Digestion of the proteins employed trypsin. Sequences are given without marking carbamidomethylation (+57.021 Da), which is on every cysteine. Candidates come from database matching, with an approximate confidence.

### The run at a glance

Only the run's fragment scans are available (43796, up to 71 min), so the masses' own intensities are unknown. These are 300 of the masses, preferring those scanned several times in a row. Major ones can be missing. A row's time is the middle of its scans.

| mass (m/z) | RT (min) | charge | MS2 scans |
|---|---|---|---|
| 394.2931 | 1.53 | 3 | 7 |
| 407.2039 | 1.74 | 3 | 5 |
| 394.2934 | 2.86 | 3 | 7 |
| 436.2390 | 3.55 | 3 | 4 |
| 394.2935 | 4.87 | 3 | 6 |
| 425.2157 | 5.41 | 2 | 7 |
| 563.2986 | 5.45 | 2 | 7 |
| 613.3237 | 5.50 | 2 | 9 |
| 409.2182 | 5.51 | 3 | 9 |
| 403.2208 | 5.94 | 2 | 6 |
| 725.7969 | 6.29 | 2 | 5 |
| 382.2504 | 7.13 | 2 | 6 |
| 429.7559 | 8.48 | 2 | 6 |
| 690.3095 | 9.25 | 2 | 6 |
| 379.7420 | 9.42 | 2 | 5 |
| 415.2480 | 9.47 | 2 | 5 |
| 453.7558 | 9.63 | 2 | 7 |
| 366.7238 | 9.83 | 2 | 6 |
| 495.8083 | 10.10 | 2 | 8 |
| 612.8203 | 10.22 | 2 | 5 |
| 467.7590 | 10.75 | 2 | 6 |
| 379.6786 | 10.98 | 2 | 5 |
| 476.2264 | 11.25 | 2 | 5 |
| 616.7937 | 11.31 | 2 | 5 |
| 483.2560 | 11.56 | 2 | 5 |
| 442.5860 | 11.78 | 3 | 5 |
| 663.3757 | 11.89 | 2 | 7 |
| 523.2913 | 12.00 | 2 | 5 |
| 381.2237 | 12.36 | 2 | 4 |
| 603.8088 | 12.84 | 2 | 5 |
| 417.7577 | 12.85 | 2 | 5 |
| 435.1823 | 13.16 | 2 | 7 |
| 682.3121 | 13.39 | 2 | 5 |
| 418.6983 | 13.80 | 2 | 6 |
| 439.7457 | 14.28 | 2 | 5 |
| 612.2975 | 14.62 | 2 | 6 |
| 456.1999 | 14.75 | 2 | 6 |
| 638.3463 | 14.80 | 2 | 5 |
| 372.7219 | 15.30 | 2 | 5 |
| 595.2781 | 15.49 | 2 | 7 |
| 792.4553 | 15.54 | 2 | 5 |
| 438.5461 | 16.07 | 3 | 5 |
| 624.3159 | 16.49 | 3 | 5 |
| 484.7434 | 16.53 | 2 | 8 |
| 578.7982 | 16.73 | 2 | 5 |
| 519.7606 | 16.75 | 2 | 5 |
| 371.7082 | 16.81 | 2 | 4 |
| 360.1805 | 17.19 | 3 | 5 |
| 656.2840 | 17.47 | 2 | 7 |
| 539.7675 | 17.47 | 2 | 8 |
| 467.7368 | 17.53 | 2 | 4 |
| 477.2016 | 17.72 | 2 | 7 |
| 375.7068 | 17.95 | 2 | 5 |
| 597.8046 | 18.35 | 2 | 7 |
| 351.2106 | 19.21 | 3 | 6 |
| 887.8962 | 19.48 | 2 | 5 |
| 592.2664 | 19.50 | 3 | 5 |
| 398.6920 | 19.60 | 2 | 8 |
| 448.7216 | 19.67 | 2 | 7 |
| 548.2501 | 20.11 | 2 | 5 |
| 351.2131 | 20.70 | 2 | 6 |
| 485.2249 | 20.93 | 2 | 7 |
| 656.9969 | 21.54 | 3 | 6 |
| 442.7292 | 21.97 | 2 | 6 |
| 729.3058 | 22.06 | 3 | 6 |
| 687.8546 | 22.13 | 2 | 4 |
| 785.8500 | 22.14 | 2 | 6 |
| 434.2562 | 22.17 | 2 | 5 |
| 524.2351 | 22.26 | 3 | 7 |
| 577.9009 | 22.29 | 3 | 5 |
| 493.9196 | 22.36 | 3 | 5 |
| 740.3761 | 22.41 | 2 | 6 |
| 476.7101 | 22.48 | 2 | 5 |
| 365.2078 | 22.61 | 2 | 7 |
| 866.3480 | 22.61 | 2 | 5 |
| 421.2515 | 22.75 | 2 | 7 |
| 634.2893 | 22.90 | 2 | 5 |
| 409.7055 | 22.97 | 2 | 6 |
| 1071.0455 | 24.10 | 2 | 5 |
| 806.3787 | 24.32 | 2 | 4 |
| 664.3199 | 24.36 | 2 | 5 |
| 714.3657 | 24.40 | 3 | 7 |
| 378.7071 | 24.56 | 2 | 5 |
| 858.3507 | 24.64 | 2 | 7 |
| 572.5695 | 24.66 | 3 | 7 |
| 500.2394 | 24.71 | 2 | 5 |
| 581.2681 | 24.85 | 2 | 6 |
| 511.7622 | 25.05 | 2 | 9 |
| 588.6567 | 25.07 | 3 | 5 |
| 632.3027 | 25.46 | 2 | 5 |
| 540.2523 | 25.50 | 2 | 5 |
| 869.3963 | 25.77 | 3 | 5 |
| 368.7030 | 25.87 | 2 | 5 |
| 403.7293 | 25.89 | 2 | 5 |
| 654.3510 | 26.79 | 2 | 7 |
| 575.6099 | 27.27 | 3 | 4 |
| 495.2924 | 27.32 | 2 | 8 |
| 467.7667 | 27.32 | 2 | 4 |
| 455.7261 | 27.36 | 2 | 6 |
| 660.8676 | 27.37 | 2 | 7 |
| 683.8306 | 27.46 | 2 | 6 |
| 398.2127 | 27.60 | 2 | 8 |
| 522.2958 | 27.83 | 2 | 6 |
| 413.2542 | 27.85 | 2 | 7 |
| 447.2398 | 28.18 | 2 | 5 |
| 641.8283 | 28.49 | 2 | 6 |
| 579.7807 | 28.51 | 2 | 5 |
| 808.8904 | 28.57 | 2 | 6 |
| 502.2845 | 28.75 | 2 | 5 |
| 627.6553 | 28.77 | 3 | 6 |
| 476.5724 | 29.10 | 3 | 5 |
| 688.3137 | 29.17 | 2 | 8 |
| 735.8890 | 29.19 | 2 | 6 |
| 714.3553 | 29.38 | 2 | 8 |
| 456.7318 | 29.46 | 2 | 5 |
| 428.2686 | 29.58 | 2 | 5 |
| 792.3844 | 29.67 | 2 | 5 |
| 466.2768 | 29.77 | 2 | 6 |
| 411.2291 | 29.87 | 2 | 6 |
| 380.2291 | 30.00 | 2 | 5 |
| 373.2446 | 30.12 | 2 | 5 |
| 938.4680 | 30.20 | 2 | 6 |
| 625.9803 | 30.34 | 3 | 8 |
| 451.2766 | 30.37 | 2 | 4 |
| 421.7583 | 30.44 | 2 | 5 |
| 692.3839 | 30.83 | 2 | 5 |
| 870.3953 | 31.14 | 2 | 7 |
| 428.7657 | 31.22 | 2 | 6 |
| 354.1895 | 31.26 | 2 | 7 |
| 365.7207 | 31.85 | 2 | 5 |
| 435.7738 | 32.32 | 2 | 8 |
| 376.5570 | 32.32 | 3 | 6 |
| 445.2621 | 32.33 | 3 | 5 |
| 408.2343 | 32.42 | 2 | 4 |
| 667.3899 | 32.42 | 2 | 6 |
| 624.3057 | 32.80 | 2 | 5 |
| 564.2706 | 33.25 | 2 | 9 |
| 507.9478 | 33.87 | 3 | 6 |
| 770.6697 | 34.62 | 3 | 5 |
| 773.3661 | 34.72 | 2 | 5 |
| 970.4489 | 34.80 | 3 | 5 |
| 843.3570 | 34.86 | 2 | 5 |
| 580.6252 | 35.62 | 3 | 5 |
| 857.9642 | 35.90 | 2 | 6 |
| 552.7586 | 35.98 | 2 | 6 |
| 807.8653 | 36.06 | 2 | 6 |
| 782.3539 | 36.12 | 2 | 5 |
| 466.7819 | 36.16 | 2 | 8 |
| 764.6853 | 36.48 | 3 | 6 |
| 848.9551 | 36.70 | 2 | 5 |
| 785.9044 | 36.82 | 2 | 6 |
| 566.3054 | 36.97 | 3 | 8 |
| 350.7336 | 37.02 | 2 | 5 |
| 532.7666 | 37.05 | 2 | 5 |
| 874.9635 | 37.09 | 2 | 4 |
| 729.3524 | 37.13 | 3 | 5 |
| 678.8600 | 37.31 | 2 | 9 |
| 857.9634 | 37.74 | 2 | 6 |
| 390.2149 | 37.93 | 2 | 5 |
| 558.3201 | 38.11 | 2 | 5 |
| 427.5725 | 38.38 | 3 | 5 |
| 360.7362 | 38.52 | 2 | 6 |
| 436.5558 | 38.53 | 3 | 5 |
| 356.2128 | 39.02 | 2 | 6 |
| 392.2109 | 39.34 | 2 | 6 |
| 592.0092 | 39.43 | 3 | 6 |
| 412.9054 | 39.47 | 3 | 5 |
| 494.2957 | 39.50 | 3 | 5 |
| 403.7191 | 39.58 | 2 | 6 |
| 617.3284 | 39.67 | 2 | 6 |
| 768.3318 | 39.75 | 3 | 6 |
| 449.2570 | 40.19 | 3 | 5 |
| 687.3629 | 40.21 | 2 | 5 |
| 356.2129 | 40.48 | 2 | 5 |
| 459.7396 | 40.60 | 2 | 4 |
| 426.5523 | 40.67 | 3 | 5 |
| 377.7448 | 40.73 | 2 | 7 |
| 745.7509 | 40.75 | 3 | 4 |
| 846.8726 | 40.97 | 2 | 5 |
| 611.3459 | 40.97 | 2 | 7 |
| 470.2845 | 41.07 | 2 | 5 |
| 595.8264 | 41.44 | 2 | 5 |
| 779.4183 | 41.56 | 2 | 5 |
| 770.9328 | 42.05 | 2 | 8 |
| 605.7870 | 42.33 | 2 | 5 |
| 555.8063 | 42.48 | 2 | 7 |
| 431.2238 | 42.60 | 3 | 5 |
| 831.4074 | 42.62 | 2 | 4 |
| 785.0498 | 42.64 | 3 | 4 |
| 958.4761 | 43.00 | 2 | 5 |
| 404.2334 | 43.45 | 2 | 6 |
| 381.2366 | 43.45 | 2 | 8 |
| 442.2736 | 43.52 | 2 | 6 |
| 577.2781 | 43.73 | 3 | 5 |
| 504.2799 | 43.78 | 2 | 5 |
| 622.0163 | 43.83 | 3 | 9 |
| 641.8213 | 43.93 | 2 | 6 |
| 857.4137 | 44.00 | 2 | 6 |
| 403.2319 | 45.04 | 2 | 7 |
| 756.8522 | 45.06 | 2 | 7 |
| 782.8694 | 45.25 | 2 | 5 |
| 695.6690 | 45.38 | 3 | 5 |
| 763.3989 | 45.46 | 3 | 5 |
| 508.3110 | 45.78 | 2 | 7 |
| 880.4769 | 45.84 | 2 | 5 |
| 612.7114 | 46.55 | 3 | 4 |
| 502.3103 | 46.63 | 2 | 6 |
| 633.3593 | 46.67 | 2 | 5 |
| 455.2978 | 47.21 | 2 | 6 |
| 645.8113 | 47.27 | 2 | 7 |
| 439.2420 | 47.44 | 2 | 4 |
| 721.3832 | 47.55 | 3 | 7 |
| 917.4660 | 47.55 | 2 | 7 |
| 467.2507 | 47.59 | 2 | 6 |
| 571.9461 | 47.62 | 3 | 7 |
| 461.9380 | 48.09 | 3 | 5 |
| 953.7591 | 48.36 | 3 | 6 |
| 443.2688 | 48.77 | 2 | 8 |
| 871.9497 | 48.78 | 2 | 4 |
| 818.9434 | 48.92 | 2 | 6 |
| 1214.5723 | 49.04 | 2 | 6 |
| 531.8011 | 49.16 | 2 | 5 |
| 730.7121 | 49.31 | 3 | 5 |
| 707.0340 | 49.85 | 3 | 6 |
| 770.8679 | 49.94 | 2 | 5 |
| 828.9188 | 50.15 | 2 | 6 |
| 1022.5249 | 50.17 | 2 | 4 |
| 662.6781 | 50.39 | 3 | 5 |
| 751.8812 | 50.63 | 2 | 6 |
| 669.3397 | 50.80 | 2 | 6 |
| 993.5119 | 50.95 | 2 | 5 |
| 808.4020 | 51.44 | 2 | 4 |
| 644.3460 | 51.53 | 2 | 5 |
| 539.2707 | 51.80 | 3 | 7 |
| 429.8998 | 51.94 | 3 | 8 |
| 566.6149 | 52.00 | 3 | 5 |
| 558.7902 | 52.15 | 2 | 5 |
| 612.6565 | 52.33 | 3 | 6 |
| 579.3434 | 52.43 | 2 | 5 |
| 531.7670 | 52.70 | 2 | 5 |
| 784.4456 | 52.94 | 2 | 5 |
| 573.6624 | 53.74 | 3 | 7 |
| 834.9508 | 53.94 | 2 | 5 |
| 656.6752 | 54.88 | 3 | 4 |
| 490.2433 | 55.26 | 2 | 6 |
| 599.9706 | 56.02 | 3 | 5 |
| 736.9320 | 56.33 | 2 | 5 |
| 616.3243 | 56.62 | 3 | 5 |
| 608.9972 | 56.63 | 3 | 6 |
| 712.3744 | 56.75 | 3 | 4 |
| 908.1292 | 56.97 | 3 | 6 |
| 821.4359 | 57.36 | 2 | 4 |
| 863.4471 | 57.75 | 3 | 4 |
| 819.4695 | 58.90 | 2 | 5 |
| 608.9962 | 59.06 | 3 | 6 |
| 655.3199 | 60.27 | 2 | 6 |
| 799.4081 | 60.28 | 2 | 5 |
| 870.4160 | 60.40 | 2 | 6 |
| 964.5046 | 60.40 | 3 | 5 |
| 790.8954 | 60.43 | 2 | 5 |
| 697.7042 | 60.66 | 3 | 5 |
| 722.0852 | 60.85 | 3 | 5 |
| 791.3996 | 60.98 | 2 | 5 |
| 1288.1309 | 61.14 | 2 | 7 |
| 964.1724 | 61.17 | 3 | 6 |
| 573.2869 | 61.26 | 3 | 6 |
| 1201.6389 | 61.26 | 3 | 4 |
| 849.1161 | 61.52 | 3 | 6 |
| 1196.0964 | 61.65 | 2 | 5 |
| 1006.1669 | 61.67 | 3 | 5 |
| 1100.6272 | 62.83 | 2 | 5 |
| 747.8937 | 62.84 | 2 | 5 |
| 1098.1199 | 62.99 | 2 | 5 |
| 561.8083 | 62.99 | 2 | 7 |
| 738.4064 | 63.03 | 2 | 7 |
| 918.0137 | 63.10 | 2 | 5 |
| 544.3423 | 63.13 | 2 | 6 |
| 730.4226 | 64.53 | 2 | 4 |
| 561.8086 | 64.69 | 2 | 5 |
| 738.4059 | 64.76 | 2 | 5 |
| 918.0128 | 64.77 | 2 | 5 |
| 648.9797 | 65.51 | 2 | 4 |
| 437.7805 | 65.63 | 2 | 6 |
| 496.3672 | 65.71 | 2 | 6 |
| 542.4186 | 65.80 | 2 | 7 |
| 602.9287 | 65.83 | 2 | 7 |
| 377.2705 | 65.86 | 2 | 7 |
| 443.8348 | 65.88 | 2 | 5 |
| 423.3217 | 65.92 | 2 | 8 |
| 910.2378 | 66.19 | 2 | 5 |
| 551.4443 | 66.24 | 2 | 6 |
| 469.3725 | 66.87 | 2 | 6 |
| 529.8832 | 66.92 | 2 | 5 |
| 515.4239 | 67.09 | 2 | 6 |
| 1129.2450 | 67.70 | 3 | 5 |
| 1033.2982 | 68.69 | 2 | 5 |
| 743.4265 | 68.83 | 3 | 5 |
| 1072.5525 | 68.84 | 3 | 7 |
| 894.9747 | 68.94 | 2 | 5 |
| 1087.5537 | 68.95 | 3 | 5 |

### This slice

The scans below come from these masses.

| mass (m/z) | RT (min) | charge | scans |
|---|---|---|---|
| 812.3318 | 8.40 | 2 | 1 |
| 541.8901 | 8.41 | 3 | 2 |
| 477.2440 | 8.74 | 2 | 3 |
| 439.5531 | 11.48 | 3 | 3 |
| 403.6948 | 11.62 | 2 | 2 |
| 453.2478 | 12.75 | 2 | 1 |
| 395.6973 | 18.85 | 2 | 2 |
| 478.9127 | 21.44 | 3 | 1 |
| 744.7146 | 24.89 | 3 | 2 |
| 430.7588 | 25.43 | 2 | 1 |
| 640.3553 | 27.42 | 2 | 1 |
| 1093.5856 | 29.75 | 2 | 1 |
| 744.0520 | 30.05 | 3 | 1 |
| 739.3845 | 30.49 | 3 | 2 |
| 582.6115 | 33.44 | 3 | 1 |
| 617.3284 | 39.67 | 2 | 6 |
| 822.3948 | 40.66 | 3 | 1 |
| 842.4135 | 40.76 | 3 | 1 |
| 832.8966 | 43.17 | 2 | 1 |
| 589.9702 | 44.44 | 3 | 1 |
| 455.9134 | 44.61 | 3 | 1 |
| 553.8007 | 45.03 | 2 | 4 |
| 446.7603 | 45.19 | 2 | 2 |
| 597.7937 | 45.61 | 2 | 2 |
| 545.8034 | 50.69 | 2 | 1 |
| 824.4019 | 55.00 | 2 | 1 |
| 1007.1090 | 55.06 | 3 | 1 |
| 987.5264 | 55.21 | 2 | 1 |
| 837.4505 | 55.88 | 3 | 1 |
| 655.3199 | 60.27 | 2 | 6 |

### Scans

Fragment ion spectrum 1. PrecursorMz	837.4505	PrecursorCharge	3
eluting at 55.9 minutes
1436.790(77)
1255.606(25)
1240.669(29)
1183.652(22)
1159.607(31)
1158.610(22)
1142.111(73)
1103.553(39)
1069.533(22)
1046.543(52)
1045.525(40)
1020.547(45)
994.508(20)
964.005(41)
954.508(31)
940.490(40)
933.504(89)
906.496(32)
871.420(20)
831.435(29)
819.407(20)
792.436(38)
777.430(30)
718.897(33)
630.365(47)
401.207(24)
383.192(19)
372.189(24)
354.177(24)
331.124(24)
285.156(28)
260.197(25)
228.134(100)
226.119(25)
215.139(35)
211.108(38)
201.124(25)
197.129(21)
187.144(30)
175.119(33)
Assignment: VQGSVIDVEFPVGHLPDIYNALK, almost certain
Fragment assignments: y2 260.197 | y8 933.504 | y10 1183.652 | y11 1240.669 | y13 1436.790 | y13++ 718.897 | y14++ 792.436 | y16++ 906.496 | y17++ 964.005 | y18++ 1020.547 | y21++ 1142.111 | b2 228.134 | b3 285.156 | b4 372.189 | b2-NH3 211.108 | b4-H2O 354.177 | internal PV 197.129

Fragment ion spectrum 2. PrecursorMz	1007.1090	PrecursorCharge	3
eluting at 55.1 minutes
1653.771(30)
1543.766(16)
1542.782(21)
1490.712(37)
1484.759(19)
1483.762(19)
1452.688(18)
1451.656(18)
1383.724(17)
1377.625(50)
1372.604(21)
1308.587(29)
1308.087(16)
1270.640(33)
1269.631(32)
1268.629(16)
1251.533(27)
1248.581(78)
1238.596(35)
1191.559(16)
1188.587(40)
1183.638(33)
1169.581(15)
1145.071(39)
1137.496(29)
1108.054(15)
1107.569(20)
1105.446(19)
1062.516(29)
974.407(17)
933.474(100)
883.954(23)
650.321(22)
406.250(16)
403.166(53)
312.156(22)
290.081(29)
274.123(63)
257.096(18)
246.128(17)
Assignment: ICELDDDLMMQYLEGEEPSVEDMKK as its M+2 isotope, almost certain
Fragment assignments: y3 406.250 | y5 650.321 | y8 933.474 | y9 1062.516 | y10 1191.559 | y11 1248.581 | y12 1377.625 | y13 1490.712 | y14 1653.771 | y21++ 1251.533 | y22++ 1308.087 | y23++ 1372.604 | b2 274.123 | b3 403.166 | b8 974.407 | a2 246.128 | internal CE 290.081 | y22++ iso1 1308.587

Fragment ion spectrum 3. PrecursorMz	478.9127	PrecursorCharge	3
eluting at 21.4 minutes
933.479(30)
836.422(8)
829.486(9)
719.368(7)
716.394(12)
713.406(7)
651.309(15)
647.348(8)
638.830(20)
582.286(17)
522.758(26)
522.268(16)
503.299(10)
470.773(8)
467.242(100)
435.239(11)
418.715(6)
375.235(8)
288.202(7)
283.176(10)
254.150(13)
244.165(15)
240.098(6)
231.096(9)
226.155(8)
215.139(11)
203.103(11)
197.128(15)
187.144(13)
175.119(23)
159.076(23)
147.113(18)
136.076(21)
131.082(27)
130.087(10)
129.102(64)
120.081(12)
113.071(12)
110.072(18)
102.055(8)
Assignment: GTLTEPGKESPYR, almost certain
Fragment assignments: y1 175.119 | y3 435.239 | y4 522.268 | y5 651.309 | y7 836.422 | y7++ 418.715 | y8 933.479 | y8++ 467.242 | y10++ 582.286 | y11++ 638.830 | b2 159.076 | y9-H2O++ 522.758 | b3-H2O 254.150 | a2 131.082 | a3 244.165 | internal TL-CO 187.144 | internal TL-H2O 197.128 | internal TE-CO 203.103 | internal TL 215.139 | internal TE 231.096 | internal PGK 283.176 | Imm-E 102.055 | Imm-Y 136.076

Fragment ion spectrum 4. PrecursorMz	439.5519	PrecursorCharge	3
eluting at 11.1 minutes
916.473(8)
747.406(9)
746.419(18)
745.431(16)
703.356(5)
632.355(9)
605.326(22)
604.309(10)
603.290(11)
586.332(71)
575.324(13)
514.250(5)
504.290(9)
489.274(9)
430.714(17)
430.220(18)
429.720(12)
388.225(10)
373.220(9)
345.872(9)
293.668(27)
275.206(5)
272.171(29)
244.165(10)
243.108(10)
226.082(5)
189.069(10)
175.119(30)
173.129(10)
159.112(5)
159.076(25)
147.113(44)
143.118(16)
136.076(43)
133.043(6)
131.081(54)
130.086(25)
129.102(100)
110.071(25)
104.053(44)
Assignment: SANQCAVPAKDR, almost certain
Fragment assignments: y1 175.119 | y4 489.274 | y5 586.332 | y5++ 293.668 | y8 916.473 | b2 159.076 | b10++ 514.250 | a2 131.081 | Imm-C(cam) 133.043

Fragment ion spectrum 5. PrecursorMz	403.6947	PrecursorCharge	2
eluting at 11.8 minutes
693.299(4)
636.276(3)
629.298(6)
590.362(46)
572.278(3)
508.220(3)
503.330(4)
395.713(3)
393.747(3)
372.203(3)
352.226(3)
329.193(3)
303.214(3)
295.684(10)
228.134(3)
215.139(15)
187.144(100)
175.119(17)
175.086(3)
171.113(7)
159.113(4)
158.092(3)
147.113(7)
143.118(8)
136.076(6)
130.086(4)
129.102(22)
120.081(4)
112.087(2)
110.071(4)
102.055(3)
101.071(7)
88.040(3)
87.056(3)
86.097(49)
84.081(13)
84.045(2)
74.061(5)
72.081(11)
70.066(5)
Assignment: LGGADM(ox)AR, almost certain
Fragment assignments: y1 175.119 | y4 508.220 | y6 636.276 | y7 693.299 | b2 171.113 | b3 228.134 | y1-NH3 158.092 | y3-CH4SO 329.193 | y6-CH4SO 572.278 | y7-CH4SO 629.298 | a2 143.118 | Imm-L/I 86.097 | Imm-D 88.040 | Imm-R-NH3 112.087

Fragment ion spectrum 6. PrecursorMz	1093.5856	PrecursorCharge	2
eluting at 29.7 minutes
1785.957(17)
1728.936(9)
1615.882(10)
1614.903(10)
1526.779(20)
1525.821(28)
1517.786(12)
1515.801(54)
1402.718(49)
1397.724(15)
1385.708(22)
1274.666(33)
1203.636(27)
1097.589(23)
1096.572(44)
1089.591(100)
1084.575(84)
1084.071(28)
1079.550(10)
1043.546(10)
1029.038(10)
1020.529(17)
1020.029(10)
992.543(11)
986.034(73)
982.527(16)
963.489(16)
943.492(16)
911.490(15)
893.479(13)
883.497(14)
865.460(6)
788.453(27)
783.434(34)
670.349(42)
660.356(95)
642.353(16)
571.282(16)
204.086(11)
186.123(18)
Assignment: VDGKGNVIQANPGFKPSSEIK as its M+1 isotope, almost certain
Fragment assignments: y6 660.356 | y7 788.453 | y9 992.543 | y10 1089.591 | y11 1203.636 | y12 1274.666 | y13 1402.718 | y14 1515.801 | y15 1614.903 | y16 1728.936 | y17 1785.957 | y17++ 893.479 | y19++ 986.034 | y20++ 1043.546 | b6 571.282 | b7 670.349 | b8 783.434 | b9 911.490 | b10 982.527 | b11 1096.572 | b14 1397.724 | b15 1525.821 | b19++ 963.489 | b20++ 1020.029 | y6-H2O 642.353 | y13-NH3 1385.708 | b11-NH3 1079.550 | a9 883.497 | precursor-H2O++ 1084.071 | precursor-NH3++ 1084.575 | internal GK 186.123 | b20++ iso1 1020.529

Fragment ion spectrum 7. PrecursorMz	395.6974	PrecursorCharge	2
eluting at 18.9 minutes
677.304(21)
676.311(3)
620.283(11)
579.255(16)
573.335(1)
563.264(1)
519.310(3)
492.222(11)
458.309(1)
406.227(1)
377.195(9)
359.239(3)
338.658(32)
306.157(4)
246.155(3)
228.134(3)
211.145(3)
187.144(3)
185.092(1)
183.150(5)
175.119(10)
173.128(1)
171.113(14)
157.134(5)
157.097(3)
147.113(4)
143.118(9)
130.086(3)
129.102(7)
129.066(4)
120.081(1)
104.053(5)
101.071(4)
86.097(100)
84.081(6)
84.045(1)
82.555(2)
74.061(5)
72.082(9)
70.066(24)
Compared with scan 5, the neutral mass is about 15.99 Da lighter. Recurring here: scan 5's b2, b3 and y1. Shifted by that mass: that scan's y4 to 492.222, y6 to 620.283, y7 to 677.304.
Assignment: LGGADMAR, almost certain
Fragment assignments: y1 175.119 | y2 246.155 | y3 377.195 | y4 492.222 | y5 563.264 | y6 620.283 | y7 677.304 | b2 171.113 | b3 228.134 | a2 143.118 | internal GA-CO 101.071 | internal GA 129.066 | Imm-L/I 86.097 | Imm-M 104.053

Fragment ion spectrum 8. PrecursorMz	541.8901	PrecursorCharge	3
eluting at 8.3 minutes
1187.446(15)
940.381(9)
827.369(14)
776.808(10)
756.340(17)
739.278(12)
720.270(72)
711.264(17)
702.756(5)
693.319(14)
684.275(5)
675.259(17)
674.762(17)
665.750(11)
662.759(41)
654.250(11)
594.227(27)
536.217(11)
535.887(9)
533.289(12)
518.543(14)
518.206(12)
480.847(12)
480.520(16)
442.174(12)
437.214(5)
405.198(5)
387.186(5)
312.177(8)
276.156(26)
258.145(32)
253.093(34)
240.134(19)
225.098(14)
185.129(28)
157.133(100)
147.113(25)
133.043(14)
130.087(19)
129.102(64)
Assignment: ALDHSCSCCKEEK, almost certain
Fragment assignments: y1 147.113 | y2 276.156 | y3 405.198 | y4 533.289 | y5 693.319 | y7 940.381 | y9 1187.446 | y9++ 594.227 | y10++ 662.759 | y10+++ 442.174 | y11++ 720.270 | y11+++ 480.520 | y12++ 776.808 | b2 185.129 | b4 437.214 | b6 684.275 | b11++ 674.762 | b12++ 739.278 | y1-H2O 129.102 | y1-NH3 130.087 | y2-H2O 258.145 | y3-H2O 387.186 | y10-NH3++ 654.250 | y11-H2O++ 711.264 | b11-H2O++ 665.750 | a2 157.133 | precursor-H2O+++ 535.887 | precursor-NH3+++ 536.217 | internal HS 225.098 | internal DH 253.093 | Imm-C(cam) 133.043 | b11++ iso1 675.259

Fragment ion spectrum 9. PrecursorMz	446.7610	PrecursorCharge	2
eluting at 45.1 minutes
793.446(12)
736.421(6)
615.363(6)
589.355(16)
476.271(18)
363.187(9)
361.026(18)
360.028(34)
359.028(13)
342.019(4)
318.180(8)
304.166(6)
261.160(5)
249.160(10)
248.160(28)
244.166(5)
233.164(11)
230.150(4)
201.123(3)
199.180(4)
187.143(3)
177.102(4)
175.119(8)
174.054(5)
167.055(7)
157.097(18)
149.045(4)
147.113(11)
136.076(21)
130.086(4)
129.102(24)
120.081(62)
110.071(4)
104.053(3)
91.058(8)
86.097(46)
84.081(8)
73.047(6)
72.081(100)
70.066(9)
Assignment: VGFLLDTK, almost certain
Fragment assignments: y1 147.113 | y2 248.160 | y3 363.187 | y4 476.271 | y5 589.355 | y6 736.421 | y7 793.446 | b2 157.097 | b3 304.166 | y1-NH3 130.086 | y2-H2O 230.150 | a2 129.102 | internal FL-CO 233.164 | internal FL 261.160 | internal GFL 318.180 | Imm-V 72.081 | Imm-K-NH3 84.081 | Imm-L/I 86.097 | Imm-F 120.081

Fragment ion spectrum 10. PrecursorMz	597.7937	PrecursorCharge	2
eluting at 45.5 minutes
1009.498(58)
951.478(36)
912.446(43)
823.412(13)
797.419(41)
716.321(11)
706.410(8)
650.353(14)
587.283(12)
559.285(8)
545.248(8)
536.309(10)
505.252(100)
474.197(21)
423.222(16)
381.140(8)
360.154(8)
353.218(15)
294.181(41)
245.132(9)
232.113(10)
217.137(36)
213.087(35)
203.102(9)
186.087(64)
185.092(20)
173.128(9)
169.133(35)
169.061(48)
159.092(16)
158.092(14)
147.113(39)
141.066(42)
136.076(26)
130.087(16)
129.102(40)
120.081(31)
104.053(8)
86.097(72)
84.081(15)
Assignment: ANPDFNIEFK, almost certain
Fragment assignments: y1 147.113 | y2 294.181 | y3 423.222 | y4 536.309 | y5 650.353 | y6 797.419 | y7 912.446 | y8 1009.498 | y8++ 505.252 | b2 186.087 | y1-H2O 129.102 | y1-NH3 130.087 | b2-NH3 169.061 | b4-NH3 381.140 | a2 158.092 | internal PD-CO 185.092 | internal PD 213.087 | internal PDF 360.154 | internal NPDF 474.197 | internal PDFNI 587.283 | internal PDFNIE 716.321 | Imm-K-NH3 84.081 | Imm-L/I 86.097 | Imm-F 120.081

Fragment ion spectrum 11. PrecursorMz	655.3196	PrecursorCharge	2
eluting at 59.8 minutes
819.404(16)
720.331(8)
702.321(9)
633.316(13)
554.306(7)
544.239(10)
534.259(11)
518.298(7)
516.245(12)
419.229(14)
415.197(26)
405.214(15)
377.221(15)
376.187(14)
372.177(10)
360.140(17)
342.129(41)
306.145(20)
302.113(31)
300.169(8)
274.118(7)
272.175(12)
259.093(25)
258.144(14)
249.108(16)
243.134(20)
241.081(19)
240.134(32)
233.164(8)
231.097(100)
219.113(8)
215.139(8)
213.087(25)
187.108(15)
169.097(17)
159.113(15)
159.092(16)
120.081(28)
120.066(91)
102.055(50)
Assignment: VSAFIDWIEET, almost certain
Fragment assignments: y1 120.066 | y2 249.108 | b2 187.108 | b3 258.144 | b4 405.214 | b5 518.298 | b6 633.316 | b7 819.404 | y1-H2O 102.055 | y2-H2O 231.097 | y3-H2O 360.140 | b2-H2O 169.097 | b3-H2O 240.134 | a2 159.113 | a4 377.221 | internal IE-CO 215.139 | internal AF 219.113 | internal EE-H2O 241.081 | internal IE 243.134 | internal EE 259.093 | internal WI-CO 272.175 | internal DW-CO 274.118 | internal WI 300.169 | internal DW 302.113 | internal SAF 306.145 | internal IEE 372.177 | internal FID 376.187 | internal IDW 415.197 | internal SAFI 419.229 | internal DWIE 544.239 | Imm-F 120.081 | Imm-W 159.092

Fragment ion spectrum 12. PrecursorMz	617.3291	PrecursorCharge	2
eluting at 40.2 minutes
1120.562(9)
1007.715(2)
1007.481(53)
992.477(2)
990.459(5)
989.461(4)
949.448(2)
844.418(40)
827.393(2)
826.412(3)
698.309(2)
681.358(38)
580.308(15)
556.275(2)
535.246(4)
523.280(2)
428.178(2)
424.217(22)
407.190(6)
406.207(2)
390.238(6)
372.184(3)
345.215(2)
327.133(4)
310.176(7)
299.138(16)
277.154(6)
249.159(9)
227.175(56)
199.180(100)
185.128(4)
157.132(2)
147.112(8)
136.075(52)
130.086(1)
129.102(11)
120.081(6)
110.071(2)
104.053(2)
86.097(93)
Assignment: ILYYTGVNYK, almost certain
Fragment assignments: y1 147.112 | y2 310.176 | y3 424.217 | y5 580.308 | y6 681.358 | y7 844.418 | y8 1007.481 | y9 1120.562 | b2 227.175 | b3 390.238 | y1-H2O 129.102 | y1-NH3 130.086 | y3-H2O 406.207 | y3-NH3 407.190 | y7-H2O 826.412 | y7-NH3 827.393 | y8-H2O 989.461 | y8-NH3 990.459 | a2 199.180 | internal LY-CO 249.159 | internal LY 277.154 | internal YY-CO 299.138 | internal YY 327.133 | internal TGVN 372.184 | internal YYT 428.178 | Imm-L/I 86.097 | Imm-Y 136.075

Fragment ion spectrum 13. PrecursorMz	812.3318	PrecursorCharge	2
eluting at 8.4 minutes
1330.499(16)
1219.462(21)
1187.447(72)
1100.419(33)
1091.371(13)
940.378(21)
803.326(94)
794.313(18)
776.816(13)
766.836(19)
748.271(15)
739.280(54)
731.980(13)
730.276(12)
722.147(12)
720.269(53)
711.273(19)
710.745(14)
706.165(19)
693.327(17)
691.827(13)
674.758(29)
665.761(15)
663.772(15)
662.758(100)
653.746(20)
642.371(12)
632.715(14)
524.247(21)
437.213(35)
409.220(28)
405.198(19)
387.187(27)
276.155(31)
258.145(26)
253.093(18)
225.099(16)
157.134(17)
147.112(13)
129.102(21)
Same neutral mass as scan 8, at another charge and at about the same time. Shared peaks include scan 8's y2, y3, y5, y7, y9, y10++, y11++ and y12++.
Assignment: ALDHSCSCCKEEK, almost certain
Fragment assignments: y1 147.112 | y2 276.155 | y3 405.198 | y5 693.327 | y7 940.378 | y8 1100.419 | y9 1187.447 | y10++ 662.758 | y11++ 720.269 | y12++ 776.816 | b4 437.213 | b5 524.247 | b9 1091.371 | b10 1219.462 | b11++ 674.758 | b12++ 739.280 | y1-H2O 129.102 | y2-H2O 258.145 | y3-H2O 387.187 | y10-H2O++ 653.746 | y11-H2O++ 711.273 | b11-H2O 1330.499 | b12-H2O++ 730.276 | a2 157.134 | a4 409.220 | precursor-H2O++ 803.326 | internal HS 225.099 | internal DH 253.093

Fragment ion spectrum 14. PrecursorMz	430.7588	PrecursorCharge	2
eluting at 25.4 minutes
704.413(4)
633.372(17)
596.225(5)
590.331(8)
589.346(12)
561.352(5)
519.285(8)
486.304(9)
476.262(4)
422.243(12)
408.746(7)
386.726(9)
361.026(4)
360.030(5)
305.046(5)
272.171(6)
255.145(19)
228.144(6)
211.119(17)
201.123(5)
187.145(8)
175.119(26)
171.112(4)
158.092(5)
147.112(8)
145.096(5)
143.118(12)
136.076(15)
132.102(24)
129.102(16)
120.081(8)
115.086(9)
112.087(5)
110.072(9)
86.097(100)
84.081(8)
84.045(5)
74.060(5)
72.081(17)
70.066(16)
Assignment: ARFTLPR, almost certain
Fragment assignments: y1 175.119 | y2 272.171 | y4 486.304 | y5 633.372 | b2 228.144 | b4 476.262 | b5 589.346 | y1-NH3 158.092 | y2-NH3 255.145 | y6-NH3++ 386.726 | b2-NH3 211.119 | a5 561.352 | precursor-NH3++ 422.243 | Imm-P 70.066 | Imm-T 74.060 | Imm-L/I 86.097 | Imm-R-NH3 112.087 | Imm-F 120.081

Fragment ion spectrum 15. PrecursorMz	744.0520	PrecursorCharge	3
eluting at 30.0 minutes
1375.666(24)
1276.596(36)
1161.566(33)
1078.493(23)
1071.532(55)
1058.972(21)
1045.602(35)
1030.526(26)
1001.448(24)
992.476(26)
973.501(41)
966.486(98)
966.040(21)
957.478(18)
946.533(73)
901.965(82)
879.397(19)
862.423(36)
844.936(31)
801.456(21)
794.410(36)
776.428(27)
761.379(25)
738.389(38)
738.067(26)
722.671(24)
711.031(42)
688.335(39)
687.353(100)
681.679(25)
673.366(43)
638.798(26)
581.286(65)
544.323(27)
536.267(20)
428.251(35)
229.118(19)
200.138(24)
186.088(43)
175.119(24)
Assignment: not identified

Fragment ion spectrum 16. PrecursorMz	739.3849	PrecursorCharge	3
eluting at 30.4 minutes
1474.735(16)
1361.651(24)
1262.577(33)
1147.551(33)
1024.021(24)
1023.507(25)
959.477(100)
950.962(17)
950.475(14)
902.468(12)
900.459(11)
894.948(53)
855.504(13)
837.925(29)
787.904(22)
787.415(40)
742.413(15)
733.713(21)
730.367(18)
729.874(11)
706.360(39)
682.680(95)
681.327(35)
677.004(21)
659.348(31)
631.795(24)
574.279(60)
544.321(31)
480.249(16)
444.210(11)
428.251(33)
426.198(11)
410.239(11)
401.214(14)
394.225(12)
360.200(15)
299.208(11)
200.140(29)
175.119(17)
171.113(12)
Assignment: VAKENTVIVDGMGDKDAIANR, almost certain
Fragment assignments: y1 175.119 | y3 360.200 | y5 544.321 | y6 659.348 | y7++ 394.225 | y8 902.468 | y9++ 480.249 | y11 1147.551 | y11++ 574.279 | y12 1262.577 | y12++ 631.795 | y13 1361.651 | y13++ 681.327 | y14 1474.735 | y16++ 837.925 | y17++ 894.948 | y19++ 1023.507 | y19+++ 682.680 | y20+++ 706.360 | b2 171.113 | b3 299.208 | b4 428.251 | b7 742.413 | b8 855.504 | y18-H2O++ 950.475 | y18-NH3++ 950.962 | b4-H2O 410.239 | precursor-NH3+++ 733.713 | internal AK 200.140 | internal ENTV 444.210

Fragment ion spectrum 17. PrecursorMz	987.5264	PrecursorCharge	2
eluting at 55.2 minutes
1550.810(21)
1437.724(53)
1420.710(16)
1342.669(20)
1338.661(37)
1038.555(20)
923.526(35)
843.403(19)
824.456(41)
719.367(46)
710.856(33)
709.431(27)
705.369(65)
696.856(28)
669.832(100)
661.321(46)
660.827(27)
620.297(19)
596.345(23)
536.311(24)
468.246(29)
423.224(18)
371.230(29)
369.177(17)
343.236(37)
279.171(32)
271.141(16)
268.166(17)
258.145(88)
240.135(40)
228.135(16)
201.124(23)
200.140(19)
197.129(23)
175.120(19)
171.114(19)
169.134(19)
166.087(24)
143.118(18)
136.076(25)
Assignment: none found

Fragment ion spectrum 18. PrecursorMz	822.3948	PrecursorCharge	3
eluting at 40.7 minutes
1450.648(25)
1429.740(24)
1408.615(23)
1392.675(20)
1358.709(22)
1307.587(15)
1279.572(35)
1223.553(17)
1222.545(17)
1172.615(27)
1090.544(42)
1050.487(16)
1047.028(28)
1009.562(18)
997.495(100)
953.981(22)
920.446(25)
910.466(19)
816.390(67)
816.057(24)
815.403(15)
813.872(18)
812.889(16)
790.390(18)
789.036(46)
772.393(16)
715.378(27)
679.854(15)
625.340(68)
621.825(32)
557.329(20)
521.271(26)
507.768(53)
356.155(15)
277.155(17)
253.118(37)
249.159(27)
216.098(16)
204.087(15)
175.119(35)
Assignment: VSSFYAKGTYGLSCQRDPNTGR as its M+1 isotope, about even; alternatively NGNYVEETSLNSM(ox)ICRIRHR, less likely
Fragment assignments, assuming the first: y1 175.119 | y7 815.403 | y14++ 812.889 | y21+++ 789.036 | precursor-H2O+++ 816.057 | precursor-NH3+++ 816.390

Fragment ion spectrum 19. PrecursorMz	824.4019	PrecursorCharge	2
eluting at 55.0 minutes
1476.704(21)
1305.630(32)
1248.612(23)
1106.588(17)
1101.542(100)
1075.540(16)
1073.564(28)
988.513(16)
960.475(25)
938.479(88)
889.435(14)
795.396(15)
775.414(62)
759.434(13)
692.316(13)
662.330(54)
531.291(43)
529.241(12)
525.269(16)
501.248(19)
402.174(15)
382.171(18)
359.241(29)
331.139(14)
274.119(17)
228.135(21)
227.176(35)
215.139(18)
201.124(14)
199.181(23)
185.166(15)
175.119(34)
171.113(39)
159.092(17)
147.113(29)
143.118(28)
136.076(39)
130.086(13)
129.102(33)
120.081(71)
Assignment: SWDSVLADVQSGIDR, highly likely
Fragment assignments: y1 175.119 | y8 889.435 | y9 960.475 | y10 1073.564 | b2 274.119 | Imm-W 159.092
Likely co-fragmented peptide: VAGNGFYYLMGDIAR, 2+, precursor 823.90. Ions: b2 171.113 | b3 228.135 | y3 359.241 | y5 531.291 | y6 662.330 | y7 775.414 | y8 938.479 | y9 1101.542 | y10 1248.612 | y11 1305.630 | y13 1476.704

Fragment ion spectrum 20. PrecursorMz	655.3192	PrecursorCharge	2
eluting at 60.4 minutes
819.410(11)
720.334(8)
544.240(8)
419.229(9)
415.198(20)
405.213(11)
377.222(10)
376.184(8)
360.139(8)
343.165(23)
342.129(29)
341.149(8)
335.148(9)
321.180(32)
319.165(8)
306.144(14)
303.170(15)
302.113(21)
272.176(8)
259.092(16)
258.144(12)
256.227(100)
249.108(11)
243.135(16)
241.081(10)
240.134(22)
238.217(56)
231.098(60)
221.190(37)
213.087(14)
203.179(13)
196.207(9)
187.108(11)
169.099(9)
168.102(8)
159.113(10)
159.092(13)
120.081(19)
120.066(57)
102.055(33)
Same precursor as scan 11. Shared peaks include scan 11's b2, b3, b4, b7, y1 and y2.
Assignment: VSAFIDWIEET, almost certain
Fragment assignments: y1 120.066 | y2 249.108 | b2 187.108 | b3 258.144 | b4 405.213 | b7 819.410 | y1-H2O 102.055 | y2-H2O 231.098 | y3-H2O 360.139 | b2-H2O 169.099 | b3-H2O 240.134 | a2 159.113 | internal SAF 306.144 | internal FID 376.184 | internal IDW 415.198 | internal SAFI 419.229 | internal DWIE 544.240 | Imm-F 120.081 | Imm-W 159.092

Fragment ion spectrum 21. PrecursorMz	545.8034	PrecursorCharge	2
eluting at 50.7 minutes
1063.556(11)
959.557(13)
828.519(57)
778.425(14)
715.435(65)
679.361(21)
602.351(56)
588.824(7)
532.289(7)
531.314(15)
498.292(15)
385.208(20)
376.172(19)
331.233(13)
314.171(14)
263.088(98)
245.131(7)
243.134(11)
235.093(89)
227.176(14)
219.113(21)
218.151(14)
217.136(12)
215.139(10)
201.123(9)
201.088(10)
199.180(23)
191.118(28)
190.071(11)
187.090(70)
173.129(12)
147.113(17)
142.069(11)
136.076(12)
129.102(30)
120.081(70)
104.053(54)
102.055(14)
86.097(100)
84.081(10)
Assignment: MMLLAAELAK, about even; alternatively MMILAAELAK, about even
Fragment assignments, assuming the first: y1 147.113 | y2 218.151 | y3 331.233 | y5 531.314 | y6 602.351 | y7 715.435 | y8 828.519 | y9 959.557 | b2 263.088 | b3 376.172 | y1-H2O 129.102 | y2-NH3 201.123 | a2 235.093 | internal LL-CO 199.180 | internal AE 201.088 | internal EL-CO 215.139 | internal ML-CO 217.136 | internal LL 227.176 | internal EL 243.134 | internal ML 245.131 | internal AEL 314.171 | internal LAAE 385.208 | Imm-K-NH3 84.081 | Imm-L/I 86.097 | Imm-E 102.055 | Imm-M 104.053

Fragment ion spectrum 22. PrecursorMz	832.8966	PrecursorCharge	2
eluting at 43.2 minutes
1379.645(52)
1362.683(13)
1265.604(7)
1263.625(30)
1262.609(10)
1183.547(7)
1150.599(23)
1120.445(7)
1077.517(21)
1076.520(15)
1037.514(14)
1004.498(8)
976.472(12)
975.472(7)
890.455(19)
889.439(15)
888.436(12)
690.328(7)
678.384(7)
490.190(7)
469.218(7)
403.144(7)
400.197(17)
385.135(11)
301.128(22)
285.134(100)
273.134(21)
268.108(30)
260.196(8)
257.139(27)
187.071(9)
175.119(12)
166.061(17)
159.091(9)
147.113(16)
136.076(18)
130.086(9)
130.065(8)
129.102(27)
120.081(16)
Assignment: FHPDYNPDAFAEIK as its M+1 isotope, highly likely
Fragment assignments: y1 147.113 | y2 260.196 | y6 678.384 | y8 890.455 | y9 1004.498 | y12 1379.645 | y12++ 690.328 | b2 285.134 | y1-H2O 129.102 | y1-NH3 130.086 | a2 257.139 | internal DA 187.071 | internal PDYN 490.190 | Imm-F 120.081 | Imm-Y 136.076

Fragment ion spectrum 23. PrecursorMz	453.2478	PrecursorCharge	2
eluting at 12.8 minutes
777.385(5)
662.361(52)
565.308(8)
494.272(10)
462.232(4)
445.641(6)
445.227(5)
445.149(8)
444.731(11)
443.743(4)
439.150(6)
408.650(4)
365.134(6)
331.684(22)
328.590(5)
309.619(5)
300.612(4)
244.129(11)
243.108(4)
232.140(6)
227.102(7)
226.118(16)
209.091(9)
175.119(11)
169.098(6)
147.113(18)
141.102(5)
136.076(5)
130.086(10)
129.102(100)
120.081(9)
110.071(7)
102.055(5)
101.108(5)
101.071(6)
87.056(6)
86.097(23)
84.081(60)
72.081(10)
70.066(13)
Assignment: KDPAYVGR, almost certain
Fragment assignments: y1 175.119 | y2 232.140 | y4 494.272 | y5 565.308 | y6 662.361 | y6++ 331.684 | y7 777.385 | b2 244.129 | b2-H2O 226.118 | b2-NH3 227.102 | a1 101.108 | precursor-NH3++ 444.731 | Imm-P 70.066 | Imm-V 72.081 | Imm-K-NH3 84.081 | Imm-Y 136.076

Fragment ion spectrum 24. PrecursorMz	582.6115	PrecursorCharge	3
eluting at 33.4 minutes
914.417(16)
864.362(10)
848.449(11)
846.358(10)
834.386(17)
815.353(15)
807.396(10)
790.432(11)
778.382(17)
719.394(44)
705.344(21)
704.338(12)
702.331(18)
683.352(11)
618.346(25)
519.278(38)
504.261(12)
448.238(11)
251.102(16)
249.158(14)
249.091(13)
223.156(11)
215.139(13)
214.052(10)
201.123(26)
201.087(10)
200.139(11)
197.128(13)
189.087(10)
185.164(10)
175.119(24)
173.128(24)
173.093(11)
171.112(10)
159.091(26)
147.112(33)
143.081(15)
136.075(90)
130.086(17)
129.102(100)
Assignment: AKEDGFDTYTVAEATK, highly likely
Fragment assignments: y1 147.112 | y4 448.238 | y5 519.278 | y6 618.346 | y7 719.394 | b2 200.139 | b8 864.362 | y1-H2O 129.102 | y1-NH3 130.086 | b8-H2O 846.358 | Imm-Y 136.075

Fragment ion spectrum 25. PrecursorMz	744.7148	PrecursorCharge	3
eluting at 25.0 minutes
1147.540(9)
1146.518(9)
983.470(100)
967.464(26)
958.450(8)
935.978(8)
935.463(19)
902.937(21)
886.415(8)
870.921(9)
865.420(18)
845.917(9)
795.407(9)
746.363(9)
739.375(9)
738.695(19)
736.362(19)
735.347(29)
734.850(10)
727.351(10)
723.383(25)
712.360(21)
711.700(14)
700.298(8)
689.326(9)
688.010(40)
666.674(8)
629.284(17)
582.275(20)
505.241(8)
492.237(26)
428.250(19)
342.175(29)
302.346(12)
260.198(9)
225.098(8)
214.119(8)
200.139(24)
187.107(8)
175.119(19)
Compared with scan 16, the neutral mass is about 15.99 Da heavier. Recurring here: that scan's b4 and y1. Moved by the same mass, divided by the ion's charge: scan 16's y11++ to 582.275, y13++ to 689.326, y16++ to 845.917, y17++ to 902.937, y19+++ to 688.010.
Assignment: VAKENTVIVDGM(ox)GDKDAIANR, highly likely
Fragment assignments: y1 175.119 | y11++ 582.275 | y13++ 689.326 | y15++ 795.407 | y16++ 845.917 | y17++ 902.937 | y18++ 967.464 | y19+++ 688.010 | b4 428.250 | y11-NH3 1146.518 | y18-CH4SO++ 935.463 | y18-H2O++ 958.450 | precursor-CH4SO+++ 723.383

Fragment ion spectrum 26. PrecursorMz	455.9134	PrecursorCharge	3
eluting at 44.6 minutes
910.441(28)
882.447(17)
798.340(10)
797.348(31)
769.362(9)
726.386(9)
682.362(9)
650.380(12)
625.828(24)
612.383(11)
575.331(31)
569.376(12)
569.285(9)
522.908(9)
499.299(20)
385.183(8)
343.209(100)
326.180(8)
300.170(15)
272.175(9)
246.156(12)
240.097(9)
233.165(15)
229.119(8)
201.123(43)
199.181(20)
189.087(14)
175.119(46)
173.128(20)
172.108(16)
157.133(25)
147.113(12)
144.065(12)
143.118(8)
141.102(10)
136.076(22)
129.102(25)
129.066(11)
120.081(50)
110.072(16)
Assignment: DTGRYGFLLPAR, almost certain
Fragment assignments: y1 175.119 | y2 246.156 | y3 343.209 | y3++ 172.108 | y5 569.376 | y10++ 575.331 | b8 910.441 | y3-NH3 326.180 | a2 189.087 | a8 882.447 | Imm-F 120.081 | Imm-Y 136.076

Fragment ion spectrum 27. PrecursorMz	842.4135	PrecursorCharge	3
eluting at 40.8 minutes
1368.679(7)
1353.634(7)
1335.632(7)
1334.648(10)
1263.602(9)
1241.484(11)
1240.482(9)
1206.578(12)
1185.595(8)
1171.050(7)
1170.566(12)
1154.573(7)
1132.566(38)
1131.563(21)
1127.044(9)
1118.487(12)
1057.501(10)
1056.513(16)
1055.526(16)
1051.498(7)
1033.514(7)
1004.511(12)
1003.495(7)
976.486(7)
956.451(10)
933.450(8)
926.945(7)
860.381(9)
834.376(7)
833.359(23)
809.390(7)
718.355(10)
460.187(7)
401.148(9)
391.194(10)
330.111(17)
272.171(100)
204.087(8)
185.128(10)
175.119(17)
Assignment: IACDLVDEGHKTPAEAVAM(ox)IDPR as its M+1 isotope, highly likely
Fragment assignments: y1 175.119 | y2 272.171 | y6 718.355 | y11 1185.595 | y17++ 926.945 | y18++ 976.486 | y21++ 1170.566 | b2 185.128 | b4 460.187 | b21++ 1127.044

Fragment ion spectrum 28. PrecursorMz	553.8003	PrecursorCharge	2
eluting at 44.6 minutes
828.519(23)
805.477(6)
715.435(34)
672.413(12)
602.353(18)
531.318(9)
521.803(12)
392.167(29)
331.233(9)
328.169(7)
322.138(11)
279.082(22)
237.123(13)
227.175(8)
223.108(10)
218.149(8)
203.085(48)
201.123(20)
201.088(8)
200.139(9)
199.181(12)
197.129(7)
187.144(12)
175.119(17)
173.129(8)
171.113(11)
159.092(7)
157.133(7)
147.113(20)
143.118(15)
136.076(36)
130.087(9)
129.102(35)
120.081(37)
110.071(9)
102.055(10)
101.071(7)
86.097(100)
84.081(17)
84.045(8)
Assignment: M(ox)MLLAAELAK, less likely; alternatively M(ox)MILAAELAK, less likely; alternatively MM(ox)LLAAELAK, less likely
Fragment assignments, assuming the first: y1 147.113 | y2 218.149 | y3 331.233 | y5 531.318 | y6 602.353 | y7 715.435 | y8 828.519 | b2 279.082 | b3 392.167 | y1-H2O 129.102 | y1-NH3 130.087 | y2-H2O 200.139 | y2-NH3 201.123 | b3-CH4SO 328.169 | precursor-CH4SO++ 521.803 | internal LL-CO 199.181 | internal AE 201.088 | internal LL 227.175 | Imm-E-H2O 84.045 | Imm-K-NH3 84.081 | Imm-L/I 86.097 | Imm-E 102.055

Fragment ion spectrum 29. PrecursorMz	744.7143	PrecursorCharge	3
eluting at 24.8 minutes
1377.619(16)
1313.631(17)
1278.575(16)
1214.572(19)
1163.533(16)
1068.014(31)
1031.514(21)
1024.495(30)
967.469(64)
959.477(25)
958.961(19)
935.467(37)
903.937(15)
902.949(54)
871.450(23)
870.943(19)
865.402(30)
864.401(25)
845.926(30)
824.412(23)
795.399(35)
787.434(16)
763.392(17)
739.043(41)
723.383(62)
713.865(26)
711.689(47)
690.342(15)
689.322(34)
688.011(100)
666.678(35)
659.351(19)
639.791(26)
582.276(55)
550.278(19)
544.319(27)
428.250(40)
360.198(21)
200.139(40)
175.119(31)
The same precursor as scan 25 and at about the same time. Shared peaks include that scan's y1, y11++, y13++, y15++, y16++, y17++, y18++ and y19+++.
Assignment: VAKENTVIVDGM(ox)GDKDAIANR, almost certain
Fragment assignments: y1 175.119 | y3 360.198 | y5 544.319 | y6 659.351 | y7 787.434 | y9 959.477 | y11 1163.533 | y11++ 582.276 | y12 1278.575 | y12++ 639.791 | y13++ 689.322 | y15++ 795.399 | y16++ 845.926 | y17++ 902.949 | y18++ 967.469 | y19++ 1031.514 | y19+++ 688.011 | y20+++ 711.689 | b4 428.250 | y11-CH4SO++ 550.278 | y12-CH4SO 1214.572 | y17-CH4SO++ 870.943 | y18-CH4SO++ 935.467 | y18-NH3++ 958.961 | b13-NH3 1313.631 | precursor-CH4SO+++ 723.383 | precursor-NH3+++ 739.043 | internal AK 200.139 | y17-CH4SO++ iso1 871.450

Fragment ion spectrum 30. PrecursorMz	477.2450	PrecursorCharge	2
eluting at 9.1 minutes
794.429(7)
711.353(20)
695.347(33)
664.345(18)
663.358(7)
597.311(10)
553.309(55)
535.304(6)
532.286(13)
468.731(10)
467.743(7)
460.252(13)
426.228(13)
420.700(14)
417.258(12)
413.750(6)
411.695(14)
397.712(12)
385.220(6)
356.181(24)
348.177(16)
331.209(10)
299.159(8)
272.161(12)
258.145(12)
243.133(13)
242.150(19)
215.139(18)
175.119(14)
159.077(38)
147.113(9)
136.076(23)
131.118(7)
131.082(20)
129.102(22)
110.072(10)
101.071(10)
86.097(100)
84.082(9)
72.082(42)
Assignment: IENHEGVR, highly likely
Fragment assignments: y1 175.119 | y3 331.209 | y4 460.252 | y5 597.311 | y5++ 299.159 | y6 711.353 | y6++ 356.181 | y7++ 420.700 | b2 243.133 | y7-H2O++ 411.695 | a2 215.139 | precursor-NH3++ 468.731 | Imm-V 72.082 | Imm-L/I 86.097 | Imm-H 110.072

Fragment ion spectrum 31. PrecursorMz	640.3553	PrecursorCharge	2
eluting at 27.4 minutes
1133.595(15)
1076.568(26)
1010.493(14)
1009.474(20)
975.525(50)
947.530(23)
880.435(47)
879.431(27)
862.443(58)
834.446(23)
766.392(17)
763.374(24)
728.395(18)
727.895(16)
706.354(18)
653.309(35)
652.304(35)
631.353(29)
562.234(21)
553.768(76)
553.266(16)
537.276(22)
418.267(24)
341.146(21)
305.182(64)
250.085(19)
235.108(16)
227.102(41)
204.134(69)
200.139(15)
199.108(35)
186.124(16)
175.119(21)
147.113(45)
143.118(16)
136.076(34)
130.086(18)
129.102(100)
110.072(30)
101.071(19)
Assignment: IRGSYEGVLTGK, almost certain
Fragment assignments: y1 147.113 | y2 204.134 | y3 305.182 | y4 418.267 | b6 706.354 | b7 763.374 | b8 862.443 | b9 975.525 | b10 1076.568 | b11 1133.595 | y1-H2O 129.102 | y1-NH3 130.086 | y2-H2O 186.124 | a8 834.446 | a9 947.530 | precursor-H2O++ 631.353 | Imm-Y 136.076

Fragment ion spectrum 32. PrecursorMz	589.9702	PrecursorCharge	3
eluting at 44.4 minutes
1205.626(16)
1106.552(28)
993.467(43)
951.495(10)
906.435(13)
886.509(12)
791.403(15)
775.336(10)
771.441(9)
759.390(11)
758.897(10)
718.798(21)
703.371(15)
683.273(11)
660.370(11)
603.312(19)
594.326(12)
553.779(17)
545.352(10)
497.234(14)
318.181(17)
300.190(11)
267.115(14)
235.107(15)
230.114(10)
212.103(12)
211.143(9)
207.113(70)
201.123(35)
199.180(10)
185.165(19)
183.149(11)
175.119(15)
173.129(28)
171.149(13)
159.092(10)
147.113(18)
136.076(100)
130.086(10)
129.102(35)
Assignment: AYQTVVLSDMDELRK, almost certain
Fragment assignments: y1 147.113 | y5 660.370 | y6 791.403 | y7 906.435 | y8 993.467 | y8++ 497.234 | y9 1106.552 | y9++ 553.779 | y10 1205.626 | y10++ 603.312 | y12++ 703.371 | b2 235.107 | y1-H2O 129.102 | y1-NH3 130.086 | a2 207.113 | internal TV-CO 173.129 | internal TV 201.123 | internal QT-H2O 212.103 | internal QT 230.114 | internal TVV 300.190 | Imm-Y 136.076

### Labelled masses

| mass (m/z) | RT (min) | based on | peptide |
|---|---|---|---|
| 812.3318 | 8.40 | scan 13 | ALDHSCSCCKEEK |
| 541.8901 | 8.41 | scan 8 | ALDHSCSCCKEEK |
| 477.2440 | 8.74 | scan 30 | IENHEGVR |
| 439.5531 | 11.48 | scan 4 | SANQCAVPAKDR |
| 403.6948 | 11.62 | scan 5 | LGGADM(ox)AR |
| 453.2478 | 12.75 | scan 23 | KDPAYVGR |
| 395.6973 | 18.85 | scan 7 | LGGADMAR |
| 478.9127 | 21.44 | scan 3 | GTLTEPGKESPYR |
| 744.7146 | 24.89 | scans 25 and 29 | VAKENTVIVDGM(ox)GDKDAIANR |
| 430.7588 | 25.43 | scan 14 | ARFTLPR |
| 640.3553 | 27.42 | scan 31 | IRGSYEGVLTGK |
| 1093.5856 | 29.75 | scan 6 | VDGKGNVIQANPGFKPSSEIK as its M+1 isotope |
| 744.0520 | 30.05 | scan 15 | unassigned |
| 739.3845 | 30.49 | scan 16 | VAKENTVIVDGMGDKDAIANR |
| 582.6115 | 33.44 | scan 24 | AKEDGFDTYTVAEATK |
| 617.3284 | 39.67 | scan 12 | ILYYTGVNYK |
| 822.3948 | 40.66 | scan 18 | VSSFYAKGTYGLSCQRDPNTGR as its M+1 isotope (only a guess) |
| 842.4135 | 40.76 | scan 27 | IACDLVDEGHKTPAEAVAM(ox)IDPR as its M+1 isotope |
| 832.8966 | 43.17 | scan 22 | FHPDYNPDAFAEIK as its M+1 isotope |
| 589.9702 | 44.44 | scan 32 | AYQTVVLSDMDELRK |
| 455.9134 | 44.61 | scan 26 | DTGRYGFLLPAR |
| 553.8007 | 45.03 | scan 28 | M(ox)MLLAAELAK (site uncertain) |
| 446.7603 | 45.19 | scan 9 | VGFLLDTK |
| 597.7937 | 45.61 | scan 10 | ANPDFNIEFK |
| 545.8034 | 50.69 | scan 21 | MMLLAAELAK (I or L uncertain) |
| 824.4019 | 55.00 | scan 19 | SWDSVLADVQSGIDR |
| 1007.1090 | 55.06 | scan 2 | ICELDDDLMMQYLEGEEPSVEDMKK as its M+2 isotope |
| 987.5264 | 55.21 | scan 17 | unassigned |
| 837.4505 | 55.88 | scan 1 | VQGSVIDVEFPVGHLPDIYNALK |
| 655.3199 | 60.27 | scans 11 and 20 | VSAFIDWIEET |